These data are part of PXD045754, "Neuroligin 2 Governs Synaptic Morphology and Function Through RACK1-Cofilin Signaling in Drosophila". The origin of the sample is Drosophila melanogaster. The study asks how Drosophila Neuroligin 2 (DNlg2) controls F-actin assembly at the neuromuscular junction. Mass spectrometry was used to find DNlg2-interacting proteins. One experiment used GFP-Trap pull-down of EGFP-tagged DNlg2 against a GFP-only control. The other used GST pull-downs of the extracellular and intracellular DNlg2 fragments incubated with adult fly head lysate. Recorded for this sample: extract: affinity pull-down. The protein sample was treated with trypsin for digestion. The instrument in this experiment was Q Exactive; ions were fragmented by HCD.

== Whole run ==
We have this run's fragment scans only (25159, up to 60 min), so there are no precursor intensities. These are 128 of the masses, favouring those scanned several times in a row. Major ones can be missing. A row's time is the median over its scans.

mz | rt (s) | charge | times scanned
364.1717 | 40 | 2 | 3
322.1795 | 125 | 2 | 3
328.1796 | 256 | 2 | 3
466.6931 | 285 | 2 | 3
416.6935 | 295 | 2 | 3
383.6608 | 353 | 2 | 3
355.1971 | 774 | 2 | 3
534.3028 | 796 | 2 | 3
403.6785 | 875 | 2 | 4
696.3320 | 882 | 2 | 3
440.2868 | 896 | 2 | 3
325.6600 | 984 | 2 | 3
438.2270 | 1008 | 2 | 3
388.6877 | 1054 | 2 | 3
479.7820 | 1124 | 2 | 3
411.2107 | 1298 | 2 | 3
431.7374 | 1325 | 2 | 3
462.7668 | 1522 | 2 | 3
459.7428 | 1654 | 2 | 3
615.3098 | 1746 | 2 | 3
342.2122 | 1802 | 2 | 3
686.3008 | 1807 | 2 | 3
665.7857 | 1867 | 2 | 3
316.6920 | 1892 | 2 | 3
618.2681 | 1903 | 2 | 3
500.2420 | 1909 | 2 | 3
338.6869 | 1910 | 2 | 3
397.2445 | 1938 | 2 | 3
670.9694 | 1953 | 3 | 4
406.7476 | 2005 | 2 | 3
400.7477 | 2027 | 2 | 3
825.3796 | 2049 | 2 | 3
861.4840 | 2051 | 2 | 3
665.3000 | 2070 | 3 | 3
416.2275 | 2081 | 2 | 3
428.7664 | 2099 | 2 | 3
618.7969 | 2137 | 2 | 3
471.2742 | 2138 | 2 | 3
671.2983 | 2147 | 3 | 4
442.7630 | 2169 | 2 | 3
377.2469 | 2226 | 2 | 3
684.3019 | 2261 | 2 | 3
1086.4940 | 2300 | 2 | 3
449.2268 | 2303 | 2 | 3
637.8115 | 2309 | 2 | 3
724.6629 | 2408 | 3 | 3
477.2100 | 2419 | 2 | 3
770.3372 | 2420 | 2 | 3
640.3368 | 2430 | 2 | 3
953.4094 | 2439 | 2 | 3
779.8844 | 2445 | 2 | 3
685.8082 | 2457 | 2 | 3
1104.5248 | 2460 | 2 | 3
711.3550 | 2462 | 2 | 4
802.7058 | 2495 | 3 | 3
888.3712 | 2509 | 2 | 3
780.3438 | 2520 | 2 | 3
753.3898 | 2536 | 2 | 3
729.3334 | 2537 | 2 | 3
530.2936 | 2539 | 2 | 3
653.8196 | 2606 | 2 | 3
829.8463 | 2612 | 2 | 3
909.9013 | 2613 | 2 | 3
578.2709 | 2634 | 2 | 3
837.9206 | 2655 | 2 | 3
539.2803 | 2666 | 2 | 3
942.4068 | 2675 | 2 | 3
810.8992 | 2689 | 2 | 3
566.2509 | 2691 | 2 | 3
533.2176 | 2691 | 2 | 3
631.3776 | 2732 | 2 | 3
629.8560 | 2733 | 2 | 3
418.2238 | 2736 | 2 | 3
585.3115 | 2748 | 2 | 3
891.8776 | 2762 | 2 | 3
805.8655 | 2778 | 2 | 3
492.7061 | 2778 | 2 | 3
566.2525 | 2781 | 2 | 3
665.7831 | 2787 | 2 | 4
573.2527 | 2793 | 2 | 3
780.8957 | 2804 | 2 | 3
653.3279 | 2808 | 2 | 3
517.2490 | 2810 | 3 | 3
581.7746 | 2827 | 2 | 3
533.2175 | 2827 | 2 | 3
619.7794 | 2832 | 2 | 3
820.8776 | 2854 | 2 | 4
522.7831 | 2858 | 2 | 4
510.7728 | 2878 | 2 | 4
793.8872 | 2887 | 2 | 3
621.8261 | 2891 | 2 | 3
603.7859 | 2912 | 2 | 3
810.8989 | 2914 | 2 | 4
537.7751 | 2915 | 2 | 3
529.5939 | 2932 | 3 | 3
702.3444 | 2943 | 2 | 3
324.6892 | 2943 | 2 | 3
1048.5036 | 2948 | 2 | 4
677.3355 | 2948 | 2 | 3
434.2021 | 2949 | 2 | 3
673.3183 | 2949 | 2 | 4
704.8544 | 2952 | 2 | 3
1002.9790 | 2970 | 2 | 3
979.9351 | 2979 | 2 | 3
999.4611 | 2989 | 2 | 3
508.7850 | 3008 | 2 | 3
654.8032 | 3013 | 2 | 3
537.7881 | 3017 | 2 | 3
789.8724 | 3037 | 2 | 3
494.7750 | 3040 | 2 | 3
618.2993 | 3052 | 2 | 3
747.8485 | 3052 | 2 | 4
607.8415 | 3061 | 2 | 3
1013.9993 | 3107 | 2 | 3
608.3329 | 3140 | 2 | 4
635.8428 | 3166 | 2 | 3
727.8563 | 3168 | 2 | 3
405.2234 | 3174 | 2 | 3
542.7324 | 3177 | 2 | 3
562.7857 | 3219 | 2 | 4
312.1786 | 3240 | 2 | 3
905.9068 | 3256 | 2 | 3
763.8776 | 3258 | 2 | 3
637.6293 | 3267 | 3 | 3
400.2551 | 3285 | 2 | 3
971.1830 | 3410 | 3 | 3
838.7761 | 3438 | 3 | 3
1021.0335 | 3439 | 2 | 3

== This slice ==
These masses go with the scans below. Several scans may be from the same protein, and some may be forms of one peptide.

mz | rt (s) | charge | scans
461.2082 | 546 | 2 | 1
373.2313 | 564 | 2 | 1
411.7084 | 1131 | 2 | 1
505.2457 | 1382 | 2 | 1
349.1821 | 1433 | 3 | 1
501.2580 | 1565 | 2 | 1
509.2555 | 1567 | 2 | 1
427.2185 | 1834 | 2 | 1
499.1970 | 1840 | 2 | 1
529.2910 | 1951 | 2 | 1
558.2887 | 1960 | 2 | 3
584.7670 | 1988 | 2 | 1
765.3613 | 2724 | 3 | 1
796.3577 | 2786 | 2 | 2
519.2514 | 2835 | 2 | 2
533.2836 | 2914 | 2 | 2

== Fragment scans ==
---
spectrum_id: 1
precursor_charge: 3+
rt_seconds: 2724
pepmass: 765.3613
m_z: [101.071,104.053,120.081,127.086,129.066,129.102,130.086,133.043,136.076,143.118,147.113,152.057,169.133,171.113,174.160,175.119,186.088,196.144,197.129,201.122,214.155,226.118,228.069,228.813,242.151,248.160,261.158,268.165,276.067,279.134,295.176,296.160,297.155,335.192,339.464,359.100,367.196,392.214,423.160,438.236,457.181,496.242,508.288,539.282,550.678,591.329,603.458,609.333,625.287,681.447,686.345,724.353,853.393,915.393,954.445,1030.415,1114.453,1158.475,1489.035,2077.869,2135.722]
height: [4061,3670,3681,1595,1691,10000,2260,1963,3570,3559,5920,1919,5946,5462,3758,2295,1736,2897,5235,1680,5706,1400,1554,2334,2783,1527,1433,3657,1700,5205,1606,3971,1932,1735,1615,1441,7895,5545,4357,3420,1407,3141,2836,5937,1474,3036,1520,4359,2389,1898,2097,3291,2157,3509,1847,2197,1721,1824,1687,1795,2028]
Putative IDs:
#1 QIAAAATPVANQQDSC[Carbamidomethyl]EFGSTK - highly likely
Source protein: Phosphate carrier protein, mitochondrial (Mpcp2, Q9XZE4)
Peak assignments:
- 147.113: y1
- 248.160: y2
- 335.192: y3
- 392.214: y4
- 539.282: y5
- 915.393: y8
- 1030.415: y9
- 1158.475: y10
- 242.151: b2
- 129.102: y1-18
- 130.086: y1-17
- 295.176: b3-18
- 296.160: b3-17
- 367.196: b4-17
- 438.236: b5-17
- 508.288: b6-18
- 609.333: b7-18
- 101.071: a1
- 214.155: a2
- 268.165: internal-PVA
- 120.081: immonium F
- 133.043: immonium C(cam)

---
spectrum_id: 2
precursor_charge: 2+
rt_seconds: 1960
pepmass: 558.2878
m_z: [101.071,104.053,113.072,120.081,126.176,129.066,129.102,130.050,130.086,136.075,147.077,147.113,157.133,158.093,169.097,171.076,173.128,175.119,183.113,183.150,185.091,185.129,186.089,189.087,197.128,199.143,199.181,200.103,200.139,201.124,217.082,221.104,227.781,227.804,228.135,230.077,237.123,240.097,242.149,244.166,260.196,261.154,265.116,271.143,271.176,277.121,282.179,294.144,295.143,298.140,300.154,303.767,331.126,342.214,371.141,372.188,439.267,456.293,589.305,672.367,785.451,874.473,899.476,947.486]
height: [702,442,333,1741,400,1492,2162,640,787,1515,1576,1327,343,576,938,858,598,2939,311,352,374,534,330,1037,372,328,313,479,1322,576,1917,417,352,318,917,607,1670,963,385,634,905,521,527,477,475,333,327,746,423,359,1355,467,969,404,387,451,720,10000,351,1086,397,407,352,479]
Putative IDs:
#1 TDNITDPALR - almost certain
Source protein: Neurobeachin (rg, Q9W4E2)
Peak assignments:
- 175.119: y1
- 456.293: y4
- 672.367: y6
- 785.451: y7
- 217.082: b2
- 331.126: b3
- 158.093: y1-17
- 271.176: y2-17
- 342.214: y3-17
- 439.267: y4-17
- 189.087: a2
- 282.179: internal-PAL

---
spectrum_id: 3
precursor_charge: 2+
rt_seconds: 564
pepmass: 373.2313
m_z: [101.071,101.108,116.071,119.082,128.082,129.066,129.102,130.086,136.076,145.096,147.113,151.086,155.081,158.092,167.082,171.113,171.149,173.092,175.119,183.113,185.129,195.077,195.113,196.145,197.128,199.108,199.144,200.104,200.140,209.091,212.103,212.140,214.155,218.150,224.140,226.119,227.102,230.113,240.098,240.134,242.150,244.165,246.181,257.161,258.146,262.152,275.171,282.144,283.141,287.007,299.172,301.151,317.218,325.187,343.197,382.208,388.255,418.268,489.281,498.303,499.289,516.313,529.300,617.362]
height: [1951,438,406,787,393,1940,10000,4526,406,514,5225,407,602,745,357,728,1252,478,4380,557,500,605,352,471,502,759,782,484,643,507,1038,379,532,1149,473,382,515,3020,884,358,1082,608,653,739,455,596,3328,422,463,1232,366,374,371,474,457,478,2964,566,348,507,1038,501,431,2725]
Putative IDs:
#1 KTQLGAK - almost certain
Source protein: Small ribosomal subunit protein eS4 (RpS4, P41042)
Peak assignments:
- 147.113: y1
- 218.150: y2
- 275.171: y3
- 388.255: y4
- 516.313: y5
- 617.362: y6
- 129.102: y1-18
- 130.086: y1-17
- 200.140: y2-18
- 257.161: y3-18
- 258.146: y3-17
- 499.289: y5-17
- 212.140: b2-18
- 101.108: a1
- 242.150: internal-LGA
- 299.172: internal-QLG
- 325.187: internal-TQL-18
- 343.197: internal-TQL
- 101.071: immonium Q

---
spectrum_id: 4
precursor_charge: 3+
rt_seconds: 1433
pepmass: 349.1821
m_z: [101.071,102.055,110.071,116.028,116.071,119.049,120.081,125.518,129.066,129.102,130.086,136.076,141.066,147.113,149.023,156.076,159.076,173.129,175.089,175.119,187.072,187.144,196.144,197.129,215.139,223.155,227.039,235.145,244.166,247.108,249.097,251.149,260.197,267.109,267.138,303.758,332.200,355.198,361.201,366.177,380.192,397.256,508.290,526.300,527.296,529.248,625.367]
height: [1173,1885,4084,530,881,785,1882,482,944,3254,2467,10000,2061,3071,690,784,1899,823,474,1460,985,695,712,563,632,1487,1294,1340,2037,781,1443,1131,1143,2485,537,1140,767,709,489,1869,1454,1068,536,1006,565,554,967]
Putative IDs:
#1 AGEYVEHIK - almost certain
Source protein: Maltase A1 (Mal-A1, P07190)
Peak assignments:
- 147.113: y1
- 260.197: y2
- 397.256: y3
- 526.300: y4
- 625.367: y5
- 129.066: b2
- 129.102: y1-18
- 130.086: y1-17
- 508.290: y4-18
- 101.071: a2
- 366.177: internal-VEH
- 380.192: internal-EHI
- 102.055: immonium E
- 110.071: immonium H
- 136.076: immonium Y

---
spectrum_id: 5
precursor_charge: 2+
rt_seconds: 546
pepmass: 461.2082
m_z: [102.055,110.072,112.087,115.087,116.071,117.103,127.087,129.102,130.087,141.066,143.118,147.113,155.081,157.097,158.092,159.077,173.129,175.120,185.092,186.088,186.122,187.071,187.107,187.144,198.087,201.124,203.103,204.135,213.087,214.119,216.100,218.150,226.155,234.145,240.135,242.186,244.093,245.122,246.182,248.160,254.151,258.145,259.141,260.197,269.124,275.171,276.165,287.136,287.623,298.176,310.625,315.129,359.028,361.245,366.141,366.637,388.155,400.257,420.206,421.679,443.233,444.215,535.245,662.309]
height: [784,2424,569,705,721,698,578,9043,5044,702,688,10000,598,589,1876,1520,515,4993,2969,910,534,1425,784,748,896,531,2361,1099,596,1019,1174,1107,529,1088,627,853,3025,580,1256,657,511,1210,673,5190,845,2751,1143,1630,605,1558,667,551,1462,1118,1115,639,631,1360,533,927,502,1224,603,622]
Putative IDs:
#1 VC[Carbamidomethyl]QEETR - less likely
Source protein: Uricase (Uro, P16163), if the peptide is right
Peak assignments:
- 175.120: y1
- 276.165: y2
- 662.309: y5
- 158.092: y1-17
- 259.141: y2-17
- 102.055: immonium E
- 112.087: immonium R-17

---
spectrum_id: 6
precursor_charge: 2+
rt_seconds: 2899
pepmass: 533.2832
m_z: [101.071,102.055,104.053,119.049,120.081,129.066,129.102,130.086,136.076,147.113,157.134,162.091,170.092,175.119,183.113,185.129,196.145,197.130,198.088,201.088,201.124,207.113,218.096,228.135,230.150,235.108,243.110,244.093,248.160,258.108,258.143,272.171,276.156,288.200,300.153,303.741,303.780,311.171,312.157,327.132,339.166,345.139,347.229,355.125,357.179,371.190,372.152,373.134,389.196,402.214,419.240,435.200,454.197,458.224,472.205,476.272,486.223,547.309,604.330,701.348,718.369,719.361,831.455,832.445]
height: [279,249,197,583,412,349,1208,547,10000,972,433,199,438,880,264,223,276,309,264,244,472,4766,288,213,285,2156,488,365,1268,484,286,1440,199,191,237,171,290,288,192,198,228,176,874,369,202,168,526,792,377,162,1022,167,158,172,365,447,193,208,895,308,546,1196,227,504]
Putative IDs:
#1 YALNGAEVTK - almost certain
Source protein: Small ribosomal subunit protein eS4 (RpS4, P41042)
Peak assignments:
- 147.113: y1
- 248.160: y2
- 347.229: y3
- 476.272: y4
- 547.309: y5
- 604.330: y6
- 718.369: y7
- 831.455: y8
- 235.108: b2
- 129.102: y1-18
- 130.086: y1-17
- 230.150: y2-18
- 701.348: y7-17
- 207.113: a2
- 101.071: internal-GA-28
- 129.066: internal-GA
- 157.134: internal-AL-28
- 183.113: internal-VT-18
- 185.129: internal-AL
- 201.088: internal-AE
- 201.124: internal-VT
- 228.135: internal-LN
- 243.110: internal-NGA
- 258.108: internal-GAE
- 300.153: internal-AEV
- 357.179: internal-GAEV
- 372.152: internal-NGAE
- 102.055: immonium E
- 136.076: immonium Y

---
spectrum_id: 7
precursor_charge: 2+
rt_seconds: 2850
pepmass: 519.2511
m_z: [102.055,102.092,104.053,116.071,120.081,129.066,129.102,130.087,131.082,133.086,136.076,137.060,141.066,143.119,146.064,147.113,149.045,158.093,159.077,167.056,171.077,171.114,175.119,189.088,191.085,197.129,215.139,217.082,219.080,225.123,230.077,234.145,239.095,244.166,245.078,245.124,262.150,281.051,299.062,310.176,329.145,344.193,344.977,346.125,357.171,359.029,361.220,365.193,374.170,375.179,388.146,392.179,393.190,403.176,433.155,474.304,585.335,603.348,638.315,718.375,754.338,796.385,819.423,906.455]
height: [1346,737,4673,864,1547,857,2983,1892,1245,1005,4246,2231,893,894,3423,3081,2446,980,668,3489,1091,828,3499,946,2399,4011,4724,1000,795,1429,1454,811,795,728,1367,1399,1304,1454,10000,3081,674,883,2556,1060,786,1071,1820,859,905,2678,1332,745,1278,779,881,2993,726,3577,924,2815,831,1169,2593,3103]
Putative IDs:
#1 MSTDEIVSR - almost certain
Source protein: 26S proteasome regulatory complex subunit p50 (Rpt5, Q9V3V6)
Peak assignments:
- 175.119: y1
- 262.150: y2
- 361.220: y3
- 474.304: y4
- 603.348: y5
- 718.375: y6
- 819.423: y7
- 906.455: y8
- 219.080: b2
- 158.093: y1-17
- 245.124: y2-17
- 344.193: y3-17
- 585.335: y5-18
- 191.085: a2
- 346.125: internal-TDE
- 433.155: internal-STDE
- 102.055: immonium E
- 104.053: immonium M

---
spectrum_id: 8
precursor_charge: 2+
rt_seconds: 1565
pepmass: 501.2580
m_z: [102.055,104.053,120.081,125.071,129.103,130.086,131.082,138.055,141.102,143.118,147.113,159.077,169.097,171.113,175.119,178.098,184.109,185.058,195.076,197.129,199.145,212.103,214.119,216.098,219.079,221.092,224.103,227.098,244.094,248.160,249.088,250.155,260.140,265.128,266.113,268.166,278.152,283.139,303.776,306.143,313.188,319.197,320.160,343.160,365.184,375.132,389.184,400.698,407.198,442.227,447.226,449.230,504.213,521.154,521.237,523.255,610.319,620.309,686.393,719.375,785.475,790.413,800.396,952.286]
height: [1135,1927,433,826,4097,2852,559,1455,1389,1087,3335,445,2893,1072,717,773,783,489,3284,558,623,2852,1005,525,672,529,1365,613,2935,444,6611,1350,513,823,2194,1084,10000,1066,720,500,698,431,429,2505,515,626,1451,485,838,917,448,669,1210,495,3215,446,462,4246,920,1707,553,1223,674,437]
Putative IDs:
#1 NPAVVNEMK - almost certain
Source protein: Maltase A1 (Mal-A1, P07190)
Peak assignments:
- 147.113: y1
- 278.152: y2
- 407.198: y3
- 521.237: y4
- 620.309: y5
- 719.375: y6
- 790.413: y7
- 212.103: b2
- 283.139: b3
- 129.103: y1-18
- 130.086: y1-17
- 389.184: y3-18
- 504.213: y4-17
- 195.076: b2-17
- 265.128: b3-18
- 266.113: b3-17
- 365.184: b4-17
- 184.109: a2
- 141.102: internal-PA-28
- 143.118: internal-AV-28
- 169.097: internal-PA
- 171.113: internal-AV
- 199.145: internal-VV
- 214.119: internal-VN
- 216.098: internal-NE-28
- 244.094: internal-NE
- 268.166: internal-PAV
- 313.188: internal-VVN
- 343.160: internal-VNE
- 375.132: internal-NEM
- 442.227: internal-VVNE
- 610.319: internal-PAVVNE
- 102.055: immonium E
- 104.053: immonium M

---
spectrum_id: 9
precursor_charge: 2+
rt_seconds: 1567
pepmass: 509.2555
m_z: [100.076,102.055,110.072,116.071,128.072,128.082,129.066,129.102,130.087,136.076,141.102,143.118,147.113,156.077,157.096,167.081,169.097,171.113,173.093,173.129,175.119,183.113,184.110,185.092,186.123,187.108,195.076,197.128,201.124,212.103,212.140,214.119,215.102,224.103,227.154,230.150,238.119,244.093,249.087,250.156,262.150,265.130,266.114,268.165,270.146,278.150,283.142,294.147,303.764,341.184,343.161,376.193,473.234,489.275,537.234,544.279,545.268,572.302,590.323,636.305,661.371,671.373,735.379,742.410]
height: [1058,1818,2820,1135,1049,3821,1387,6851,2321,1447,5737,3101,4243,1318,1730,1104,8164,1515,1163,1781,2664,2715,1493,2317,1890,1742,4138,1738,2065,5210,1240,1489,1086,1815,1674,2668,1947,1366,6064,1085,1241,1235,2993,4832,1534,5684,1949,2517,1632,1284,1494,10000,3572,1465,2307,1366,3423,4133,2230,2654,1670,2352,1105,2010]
Relative to scan 8, this peptide measures about 16.00 Da heavier. Shared peaks include that scan's b2, b3 and y1. Moved by the same mass: that scan's y2 to 294.147, y4 to 537.234, y5 to 636.305, y6 to 735.379.
Putative IDs:
#1 NPAVVNEM[Oxidation]K - almost certain
Source protein: Maltase A1 (Mal-A1, P07190)
Peak assignments:
- 147.113: y1
- 294.147: y2
- 537.234: y4
- 636.305: y5
- 735.379: y6
- 212.103: b2
- 283.142: b3
- 129.102: y1-18
- 130.087: y1-17
- 230.150: y2-64
- 473.234: y4-64
- 572.302: y5-64
- 671.373: y6-64
- 742.410: y7-64
- 195.076: b2-17
- 265.130: b3-18
- 266.114: b3-17
- 184.110: a2
- 102.055: immonium E

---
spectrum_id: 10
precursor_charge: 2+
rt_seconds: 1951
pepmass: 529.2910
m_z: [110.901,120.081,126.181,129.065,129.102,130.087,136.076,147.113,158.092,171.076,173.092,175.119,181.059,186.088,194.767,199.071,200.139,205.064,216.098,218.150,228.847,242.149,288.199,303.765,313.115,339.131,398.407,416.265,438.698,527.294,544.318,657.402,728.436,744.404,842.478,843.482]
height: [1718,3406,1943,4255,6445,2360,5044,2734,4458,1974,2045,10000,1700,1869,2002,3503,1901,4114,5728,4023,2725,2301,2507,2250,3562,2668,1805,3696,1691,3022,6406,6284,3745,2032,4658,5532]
Putative IDs:
#1 TNNALQQLR - almost certain
Source protein: Maltase A1 (Mal-A1, P07190)
Peak assignments:
- 175.119: y1
- 288.199: y2
- 416.265: y3
- 544.318: y4
- 657.402: y5
- 728.436: y6
- 842.478: y7
- 216.098: b2
- 158.092: y1-17
- 527.294: y4-17
- 199.071: b2-17
- 313.115: b3-17
- 186.088: internal-NA
- 242.149: internal-LQ

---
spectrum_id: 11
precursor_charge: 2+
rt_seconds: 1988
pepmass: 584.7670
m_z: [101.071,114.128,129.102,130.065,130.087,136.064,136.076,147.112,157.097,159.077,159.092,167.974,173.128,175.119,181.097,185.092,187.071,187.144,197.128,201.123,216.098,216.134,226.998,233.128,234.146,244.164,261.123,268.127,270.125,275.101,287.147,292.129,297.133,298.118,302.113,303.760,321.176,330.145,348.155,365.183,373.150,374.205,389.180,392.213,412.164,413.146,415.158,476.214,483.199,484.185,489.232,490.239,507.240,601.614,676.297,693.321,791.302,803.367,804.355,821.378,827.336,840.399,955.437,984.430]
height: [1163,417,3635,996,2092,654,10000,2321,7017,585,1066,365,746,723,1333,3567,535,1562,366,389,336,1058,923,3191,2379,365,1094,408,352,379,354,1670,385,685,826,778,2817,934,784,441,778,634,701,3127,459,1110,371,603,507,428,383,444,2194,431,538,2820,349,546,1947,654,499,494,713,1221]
Putative IDs:
#1 SPYQWDASSK - almost certain
Source protein: Maltase A1 (Mal-A1, P07190)
Peak assignments:
- 147.112: y1
- 234.146: y2
- 321.176: y3
- 392.213: y4
- 507.240: y5
- 693.321: y6
- 821.378: y7
- 185.092: b2
- 348.155: b3
- 476.214: b4
- 129.102: y1-18
- 130.087: y1-17
- 216.134: y2-18
- 374.205: y4-18
- 489.232: y5-18
- 676.297: y6-17
- 803.367: y7-18
- 804.355: y7-17
- 330.145: b3-18
- 157.097: a2
- 159.077: internal-AS
- 187.071: internal-DA
- 233.128: internal-PY-28
- 261.123: internal-PY
- 292.129: internal-YQ
- 302.113: internal-WD
- 373.150: internal-WDA
- 389.180: internal-PYQ
- 101.071: immonium Q
- 136.076: immonium Y
- 159.092: immonium W

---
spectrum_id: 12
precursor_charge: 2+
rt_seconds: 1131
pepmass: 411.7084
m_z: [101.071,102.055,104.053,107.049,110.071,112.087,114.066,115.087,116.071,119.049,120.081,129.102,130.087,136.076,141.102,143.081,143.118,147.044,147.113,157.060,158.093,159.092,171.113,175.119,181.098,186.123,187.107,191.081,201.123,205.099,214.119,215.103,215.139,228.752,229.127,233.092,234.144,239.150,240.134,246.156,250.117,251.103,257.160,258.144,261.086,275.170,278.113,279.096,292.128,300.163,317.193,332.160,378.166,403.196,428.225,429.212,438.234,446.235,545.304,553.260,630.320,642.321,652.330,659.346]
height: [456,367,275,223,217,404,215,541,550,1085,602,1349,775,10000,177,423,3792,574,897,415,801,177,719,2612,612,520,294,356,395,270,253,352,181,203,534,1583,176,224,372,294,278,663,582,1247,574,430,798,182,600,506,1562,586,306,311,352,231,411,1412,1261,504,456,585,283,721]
Putative IDs:
#1 YNVEAAR - almost certain
Source protein: Not1, isoform H (Not1, A0A0B4LEZ3)
Peak assignments:
- 175.119: y1
- 246.156: y2
- 317.193: y3
- 446.235: y4
- 545.304: y5
- 659.346: y6
- 278.113: b2
- 158.093: y1-17
- 229.127: y2-17
- 300.163: y3-17
- 428.225: y4-18
- 429.212: y4-17
- 642.321: y6-17
- 261.086: b2-17
- 250.117: a2
- 403.196: prec-17^2+
- 115.087: internal-AA-28
- 143.081: internal-AA
- 186.123: internal-NV-28
- 214.119: internal-NV
- 102.055: immonium E
- 112.087: immonium R-17
- 136.076: immonium Y

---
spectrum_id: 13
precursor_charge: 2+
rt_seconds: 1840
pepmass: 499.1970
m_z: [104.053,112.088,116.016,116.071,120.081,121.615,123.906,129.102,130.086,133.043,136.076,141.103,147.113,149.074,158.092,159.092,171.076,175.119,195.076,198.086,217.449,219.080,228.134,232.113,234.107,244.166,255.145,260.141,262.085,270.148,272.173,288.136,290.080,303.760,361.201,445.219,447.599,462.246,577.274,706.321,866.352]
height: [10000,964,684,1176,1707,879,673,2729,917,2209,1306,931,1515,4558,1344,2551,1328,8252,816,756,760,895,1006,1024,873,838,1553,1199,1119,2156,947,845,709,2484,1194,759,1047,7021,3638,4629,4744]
Putative IDs:
#1 MC[Carbamidomethyl]EDTWR - almost certain
Source protein: UDP-glucose 4-epimerase (Gale, Q9W0P5)
Peak assignments:
- 175.119: y1
- 361.201: y2
- 462.246: y3
- 577.274: y4
- 706.321: y5
- 866.352: y6
- 158.092: y1-17
- 445.219: y3-17
- 260.141: internal-TW-28
- 262.085: internal-C[Carbamidomethyl]E-28
- 288.136: internal-TW
- 290.080: internal-C[Carbamidomethyl]E
- 104.053: immonium M
- 112.088: immonium R-17
- 133.043: immonium C(cam)
- 159.092: immonium W

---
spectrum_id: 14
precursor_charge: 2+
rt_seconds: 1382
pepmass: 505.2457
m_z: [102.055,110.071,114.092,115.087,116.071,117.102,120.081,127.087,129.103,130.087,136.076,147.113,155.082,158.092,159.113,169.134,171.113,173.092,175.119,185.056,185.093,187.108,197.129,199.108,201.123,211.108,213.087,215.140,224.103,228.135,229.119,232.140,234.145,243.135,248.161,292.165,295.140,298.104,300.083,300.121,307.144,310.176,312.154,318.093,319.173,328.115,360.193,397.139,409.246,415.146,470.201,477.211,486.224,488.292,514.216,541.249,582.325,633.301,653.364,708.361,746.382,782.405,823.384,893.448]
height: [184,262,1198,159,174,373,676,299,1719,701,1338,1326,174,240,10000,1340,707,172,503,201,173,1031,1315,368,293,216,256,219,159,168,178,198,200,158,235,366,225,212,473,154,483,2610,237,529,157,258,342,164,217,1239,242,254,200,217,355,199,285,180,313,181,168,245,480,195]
Putative IDs:
#1 SVDSDPVYK - more likely than not
Source protein: Maltase A1 (Mal-A1, P07190), if the peptide is right
Peak assignments:
- 147.113: y1
- 310.176: y2
- 409.246: y3
- 708.361: y6
- 823.384: y7
- 187.108: b2
- 129.103: y1-18
- 130.087: y1-17
- 292.165: y2-18
- 159.113: a2
- 169.134: internal-PV-28
- 185.093: internal-DP-28
- 197.129: internal-PV
- 213.087: internal-DP
- 300.083: internal-DSD-18
- 300.121: internal-SDP
- 312.154: internal-DPV
- 318.093: internal-DSD
- 360.193: internal-PVY
- 415.146: internal-DSDP
- 136.076: immonium Y

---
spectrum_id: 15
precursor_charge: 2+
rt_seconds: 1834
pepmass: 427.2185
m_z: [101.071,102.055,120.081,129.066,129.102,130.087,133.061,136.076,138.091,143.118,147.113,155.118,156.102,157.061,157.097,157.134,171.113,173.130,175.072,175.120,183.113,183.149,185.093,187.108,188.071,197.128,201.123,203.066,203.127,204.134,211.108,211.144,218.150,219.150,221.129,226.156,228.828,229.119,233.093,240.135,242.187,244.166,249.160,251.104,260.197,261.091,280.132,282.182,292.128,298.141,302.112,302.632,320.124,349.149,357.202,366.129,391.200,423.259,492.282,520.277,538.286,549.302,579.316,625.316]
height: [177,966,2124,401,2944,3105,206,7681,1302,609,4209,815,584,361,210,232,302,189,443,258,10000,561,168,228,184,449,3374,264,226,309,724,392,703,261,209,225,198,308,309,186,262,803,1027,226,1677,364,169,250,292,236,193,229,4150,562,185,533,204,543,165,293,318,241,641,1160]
Putative IDs:
#1 DLDSYLK - less likely
Source protein: Not1, isoform H (Not1, A0A0B4LEZ3), if the peptide is right
Peak assignments:
- 147.113: y1
- 260.197: y2
- 423.259: y3
- 625.316: y5
- 229.119: b2
- 129.102: y1-18
- 130.087: y1-17
- 242.187: y2-18
- 492.282: y4-18
- 211.108: b2-18
- 201.123: a2
- 366.129: internal-DSY
- 136.076: immonium Y

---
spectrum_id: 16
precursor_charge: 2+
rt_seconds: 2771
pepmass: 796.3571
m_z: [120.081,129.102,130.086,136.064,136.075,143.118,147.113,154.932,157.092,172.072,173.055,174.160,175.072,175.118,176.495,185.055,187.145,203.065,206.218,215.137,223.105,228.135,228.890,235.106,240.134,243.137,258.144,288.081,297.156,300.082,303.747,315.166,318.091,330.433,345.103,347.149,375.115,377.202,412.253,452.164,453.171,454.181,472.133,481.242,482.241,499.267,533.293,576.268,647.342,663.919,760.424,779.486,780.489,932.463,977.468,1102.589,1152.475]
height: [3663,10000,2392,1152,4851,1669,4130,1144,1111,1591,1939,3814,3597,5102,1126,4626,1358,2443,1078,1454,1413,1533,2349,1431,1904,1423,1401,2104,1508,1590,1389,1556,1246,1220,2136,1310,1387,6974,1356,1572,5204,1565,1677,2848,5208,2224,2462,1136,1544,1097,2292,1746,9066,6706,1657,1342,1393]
Putative IDs:
#1 DSDGDGIGDLNGVTEK - almost certain
Source protein: Maltase A1 (Mal-A1, P07190)
Peak assignments:
- 147.113: y1
- 377.202: y3
- 533.293: y5
- 647.342: y6
- 760.424: y7
- 932.463: y9
- 1102.589: y11
- 203.065: b2
- 318.091: b3
- 375.115: b4
- 129.102: y1-18
- 130.086: y1-17
- 258.144: y2-18
- 185.055: b2-18
- 300.082: b3-18
- 472.133: b5-18
- 175.072: a2
- 228.135: internal-GIG
- 288.081: internal-DGD
- 345.103: internal-DGDG

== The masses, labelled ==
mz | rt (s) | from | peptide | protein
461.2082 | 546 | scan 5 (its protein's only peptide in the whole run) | VC[Carbamidomethyl]QEETR (only a guess) | Uro, if the peptide is right (rests on one peptide)
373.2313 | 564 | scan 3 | KTQLGAK | RpS4
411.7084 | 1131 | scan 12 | YNVEAAR | Not1
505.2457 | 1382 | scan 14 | SVDSDPVYK (uncertain) | Mal-A1, if the peptide is right
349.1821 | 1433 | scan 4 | AGEYVEHIK | Mal-A1
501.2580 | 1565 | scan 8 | NPAVVNEMK | Mal-A1
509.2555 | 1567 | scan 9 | NPAVVNEM[Oxidation]K | Mal-A1
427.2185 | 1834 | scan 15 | DLDSYLK (only a guess) | Not1, if the peptide is right
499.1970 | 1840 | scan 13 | MC[Carbamidomethyl]EDTWR | Gale
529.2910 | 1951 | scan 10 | TNNALQQLR | Mal-A1
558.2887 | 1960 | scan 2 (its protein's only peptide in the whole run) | TDNITDPALR | rg (rests on one peptide)
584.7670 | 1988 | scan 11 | SPYQWDASSK | Mal-A1
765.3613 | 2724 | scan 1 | QIAAAATPVANQQDSC[Carbamidomethyl]EFGSTK | Mpcp2
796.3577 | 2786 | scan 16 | DSDGDGIGDLNGVTEK | Mal-A1
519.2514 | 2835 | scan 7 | MSTDEIVSR | Rpt5
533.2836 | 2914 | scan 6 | YALNGAEVTK | RpS4

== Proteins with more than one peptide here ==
- Scans 3 and 6: 2 peptides of Small ribosomal subunit protein eS4 (RpS4, P41042). These scans cover residues 54-63 and 128-134 of its 261 residues.
- Scans 4, 8, 9, 10, 11 and 16: 5 peptides of Maltase A1 (Mal-A1, P07190). These scans cover residues 38-53, 196-204, 335-343, 433-442 and 461-469 of its 577 residues. Scan 14 may belong here too.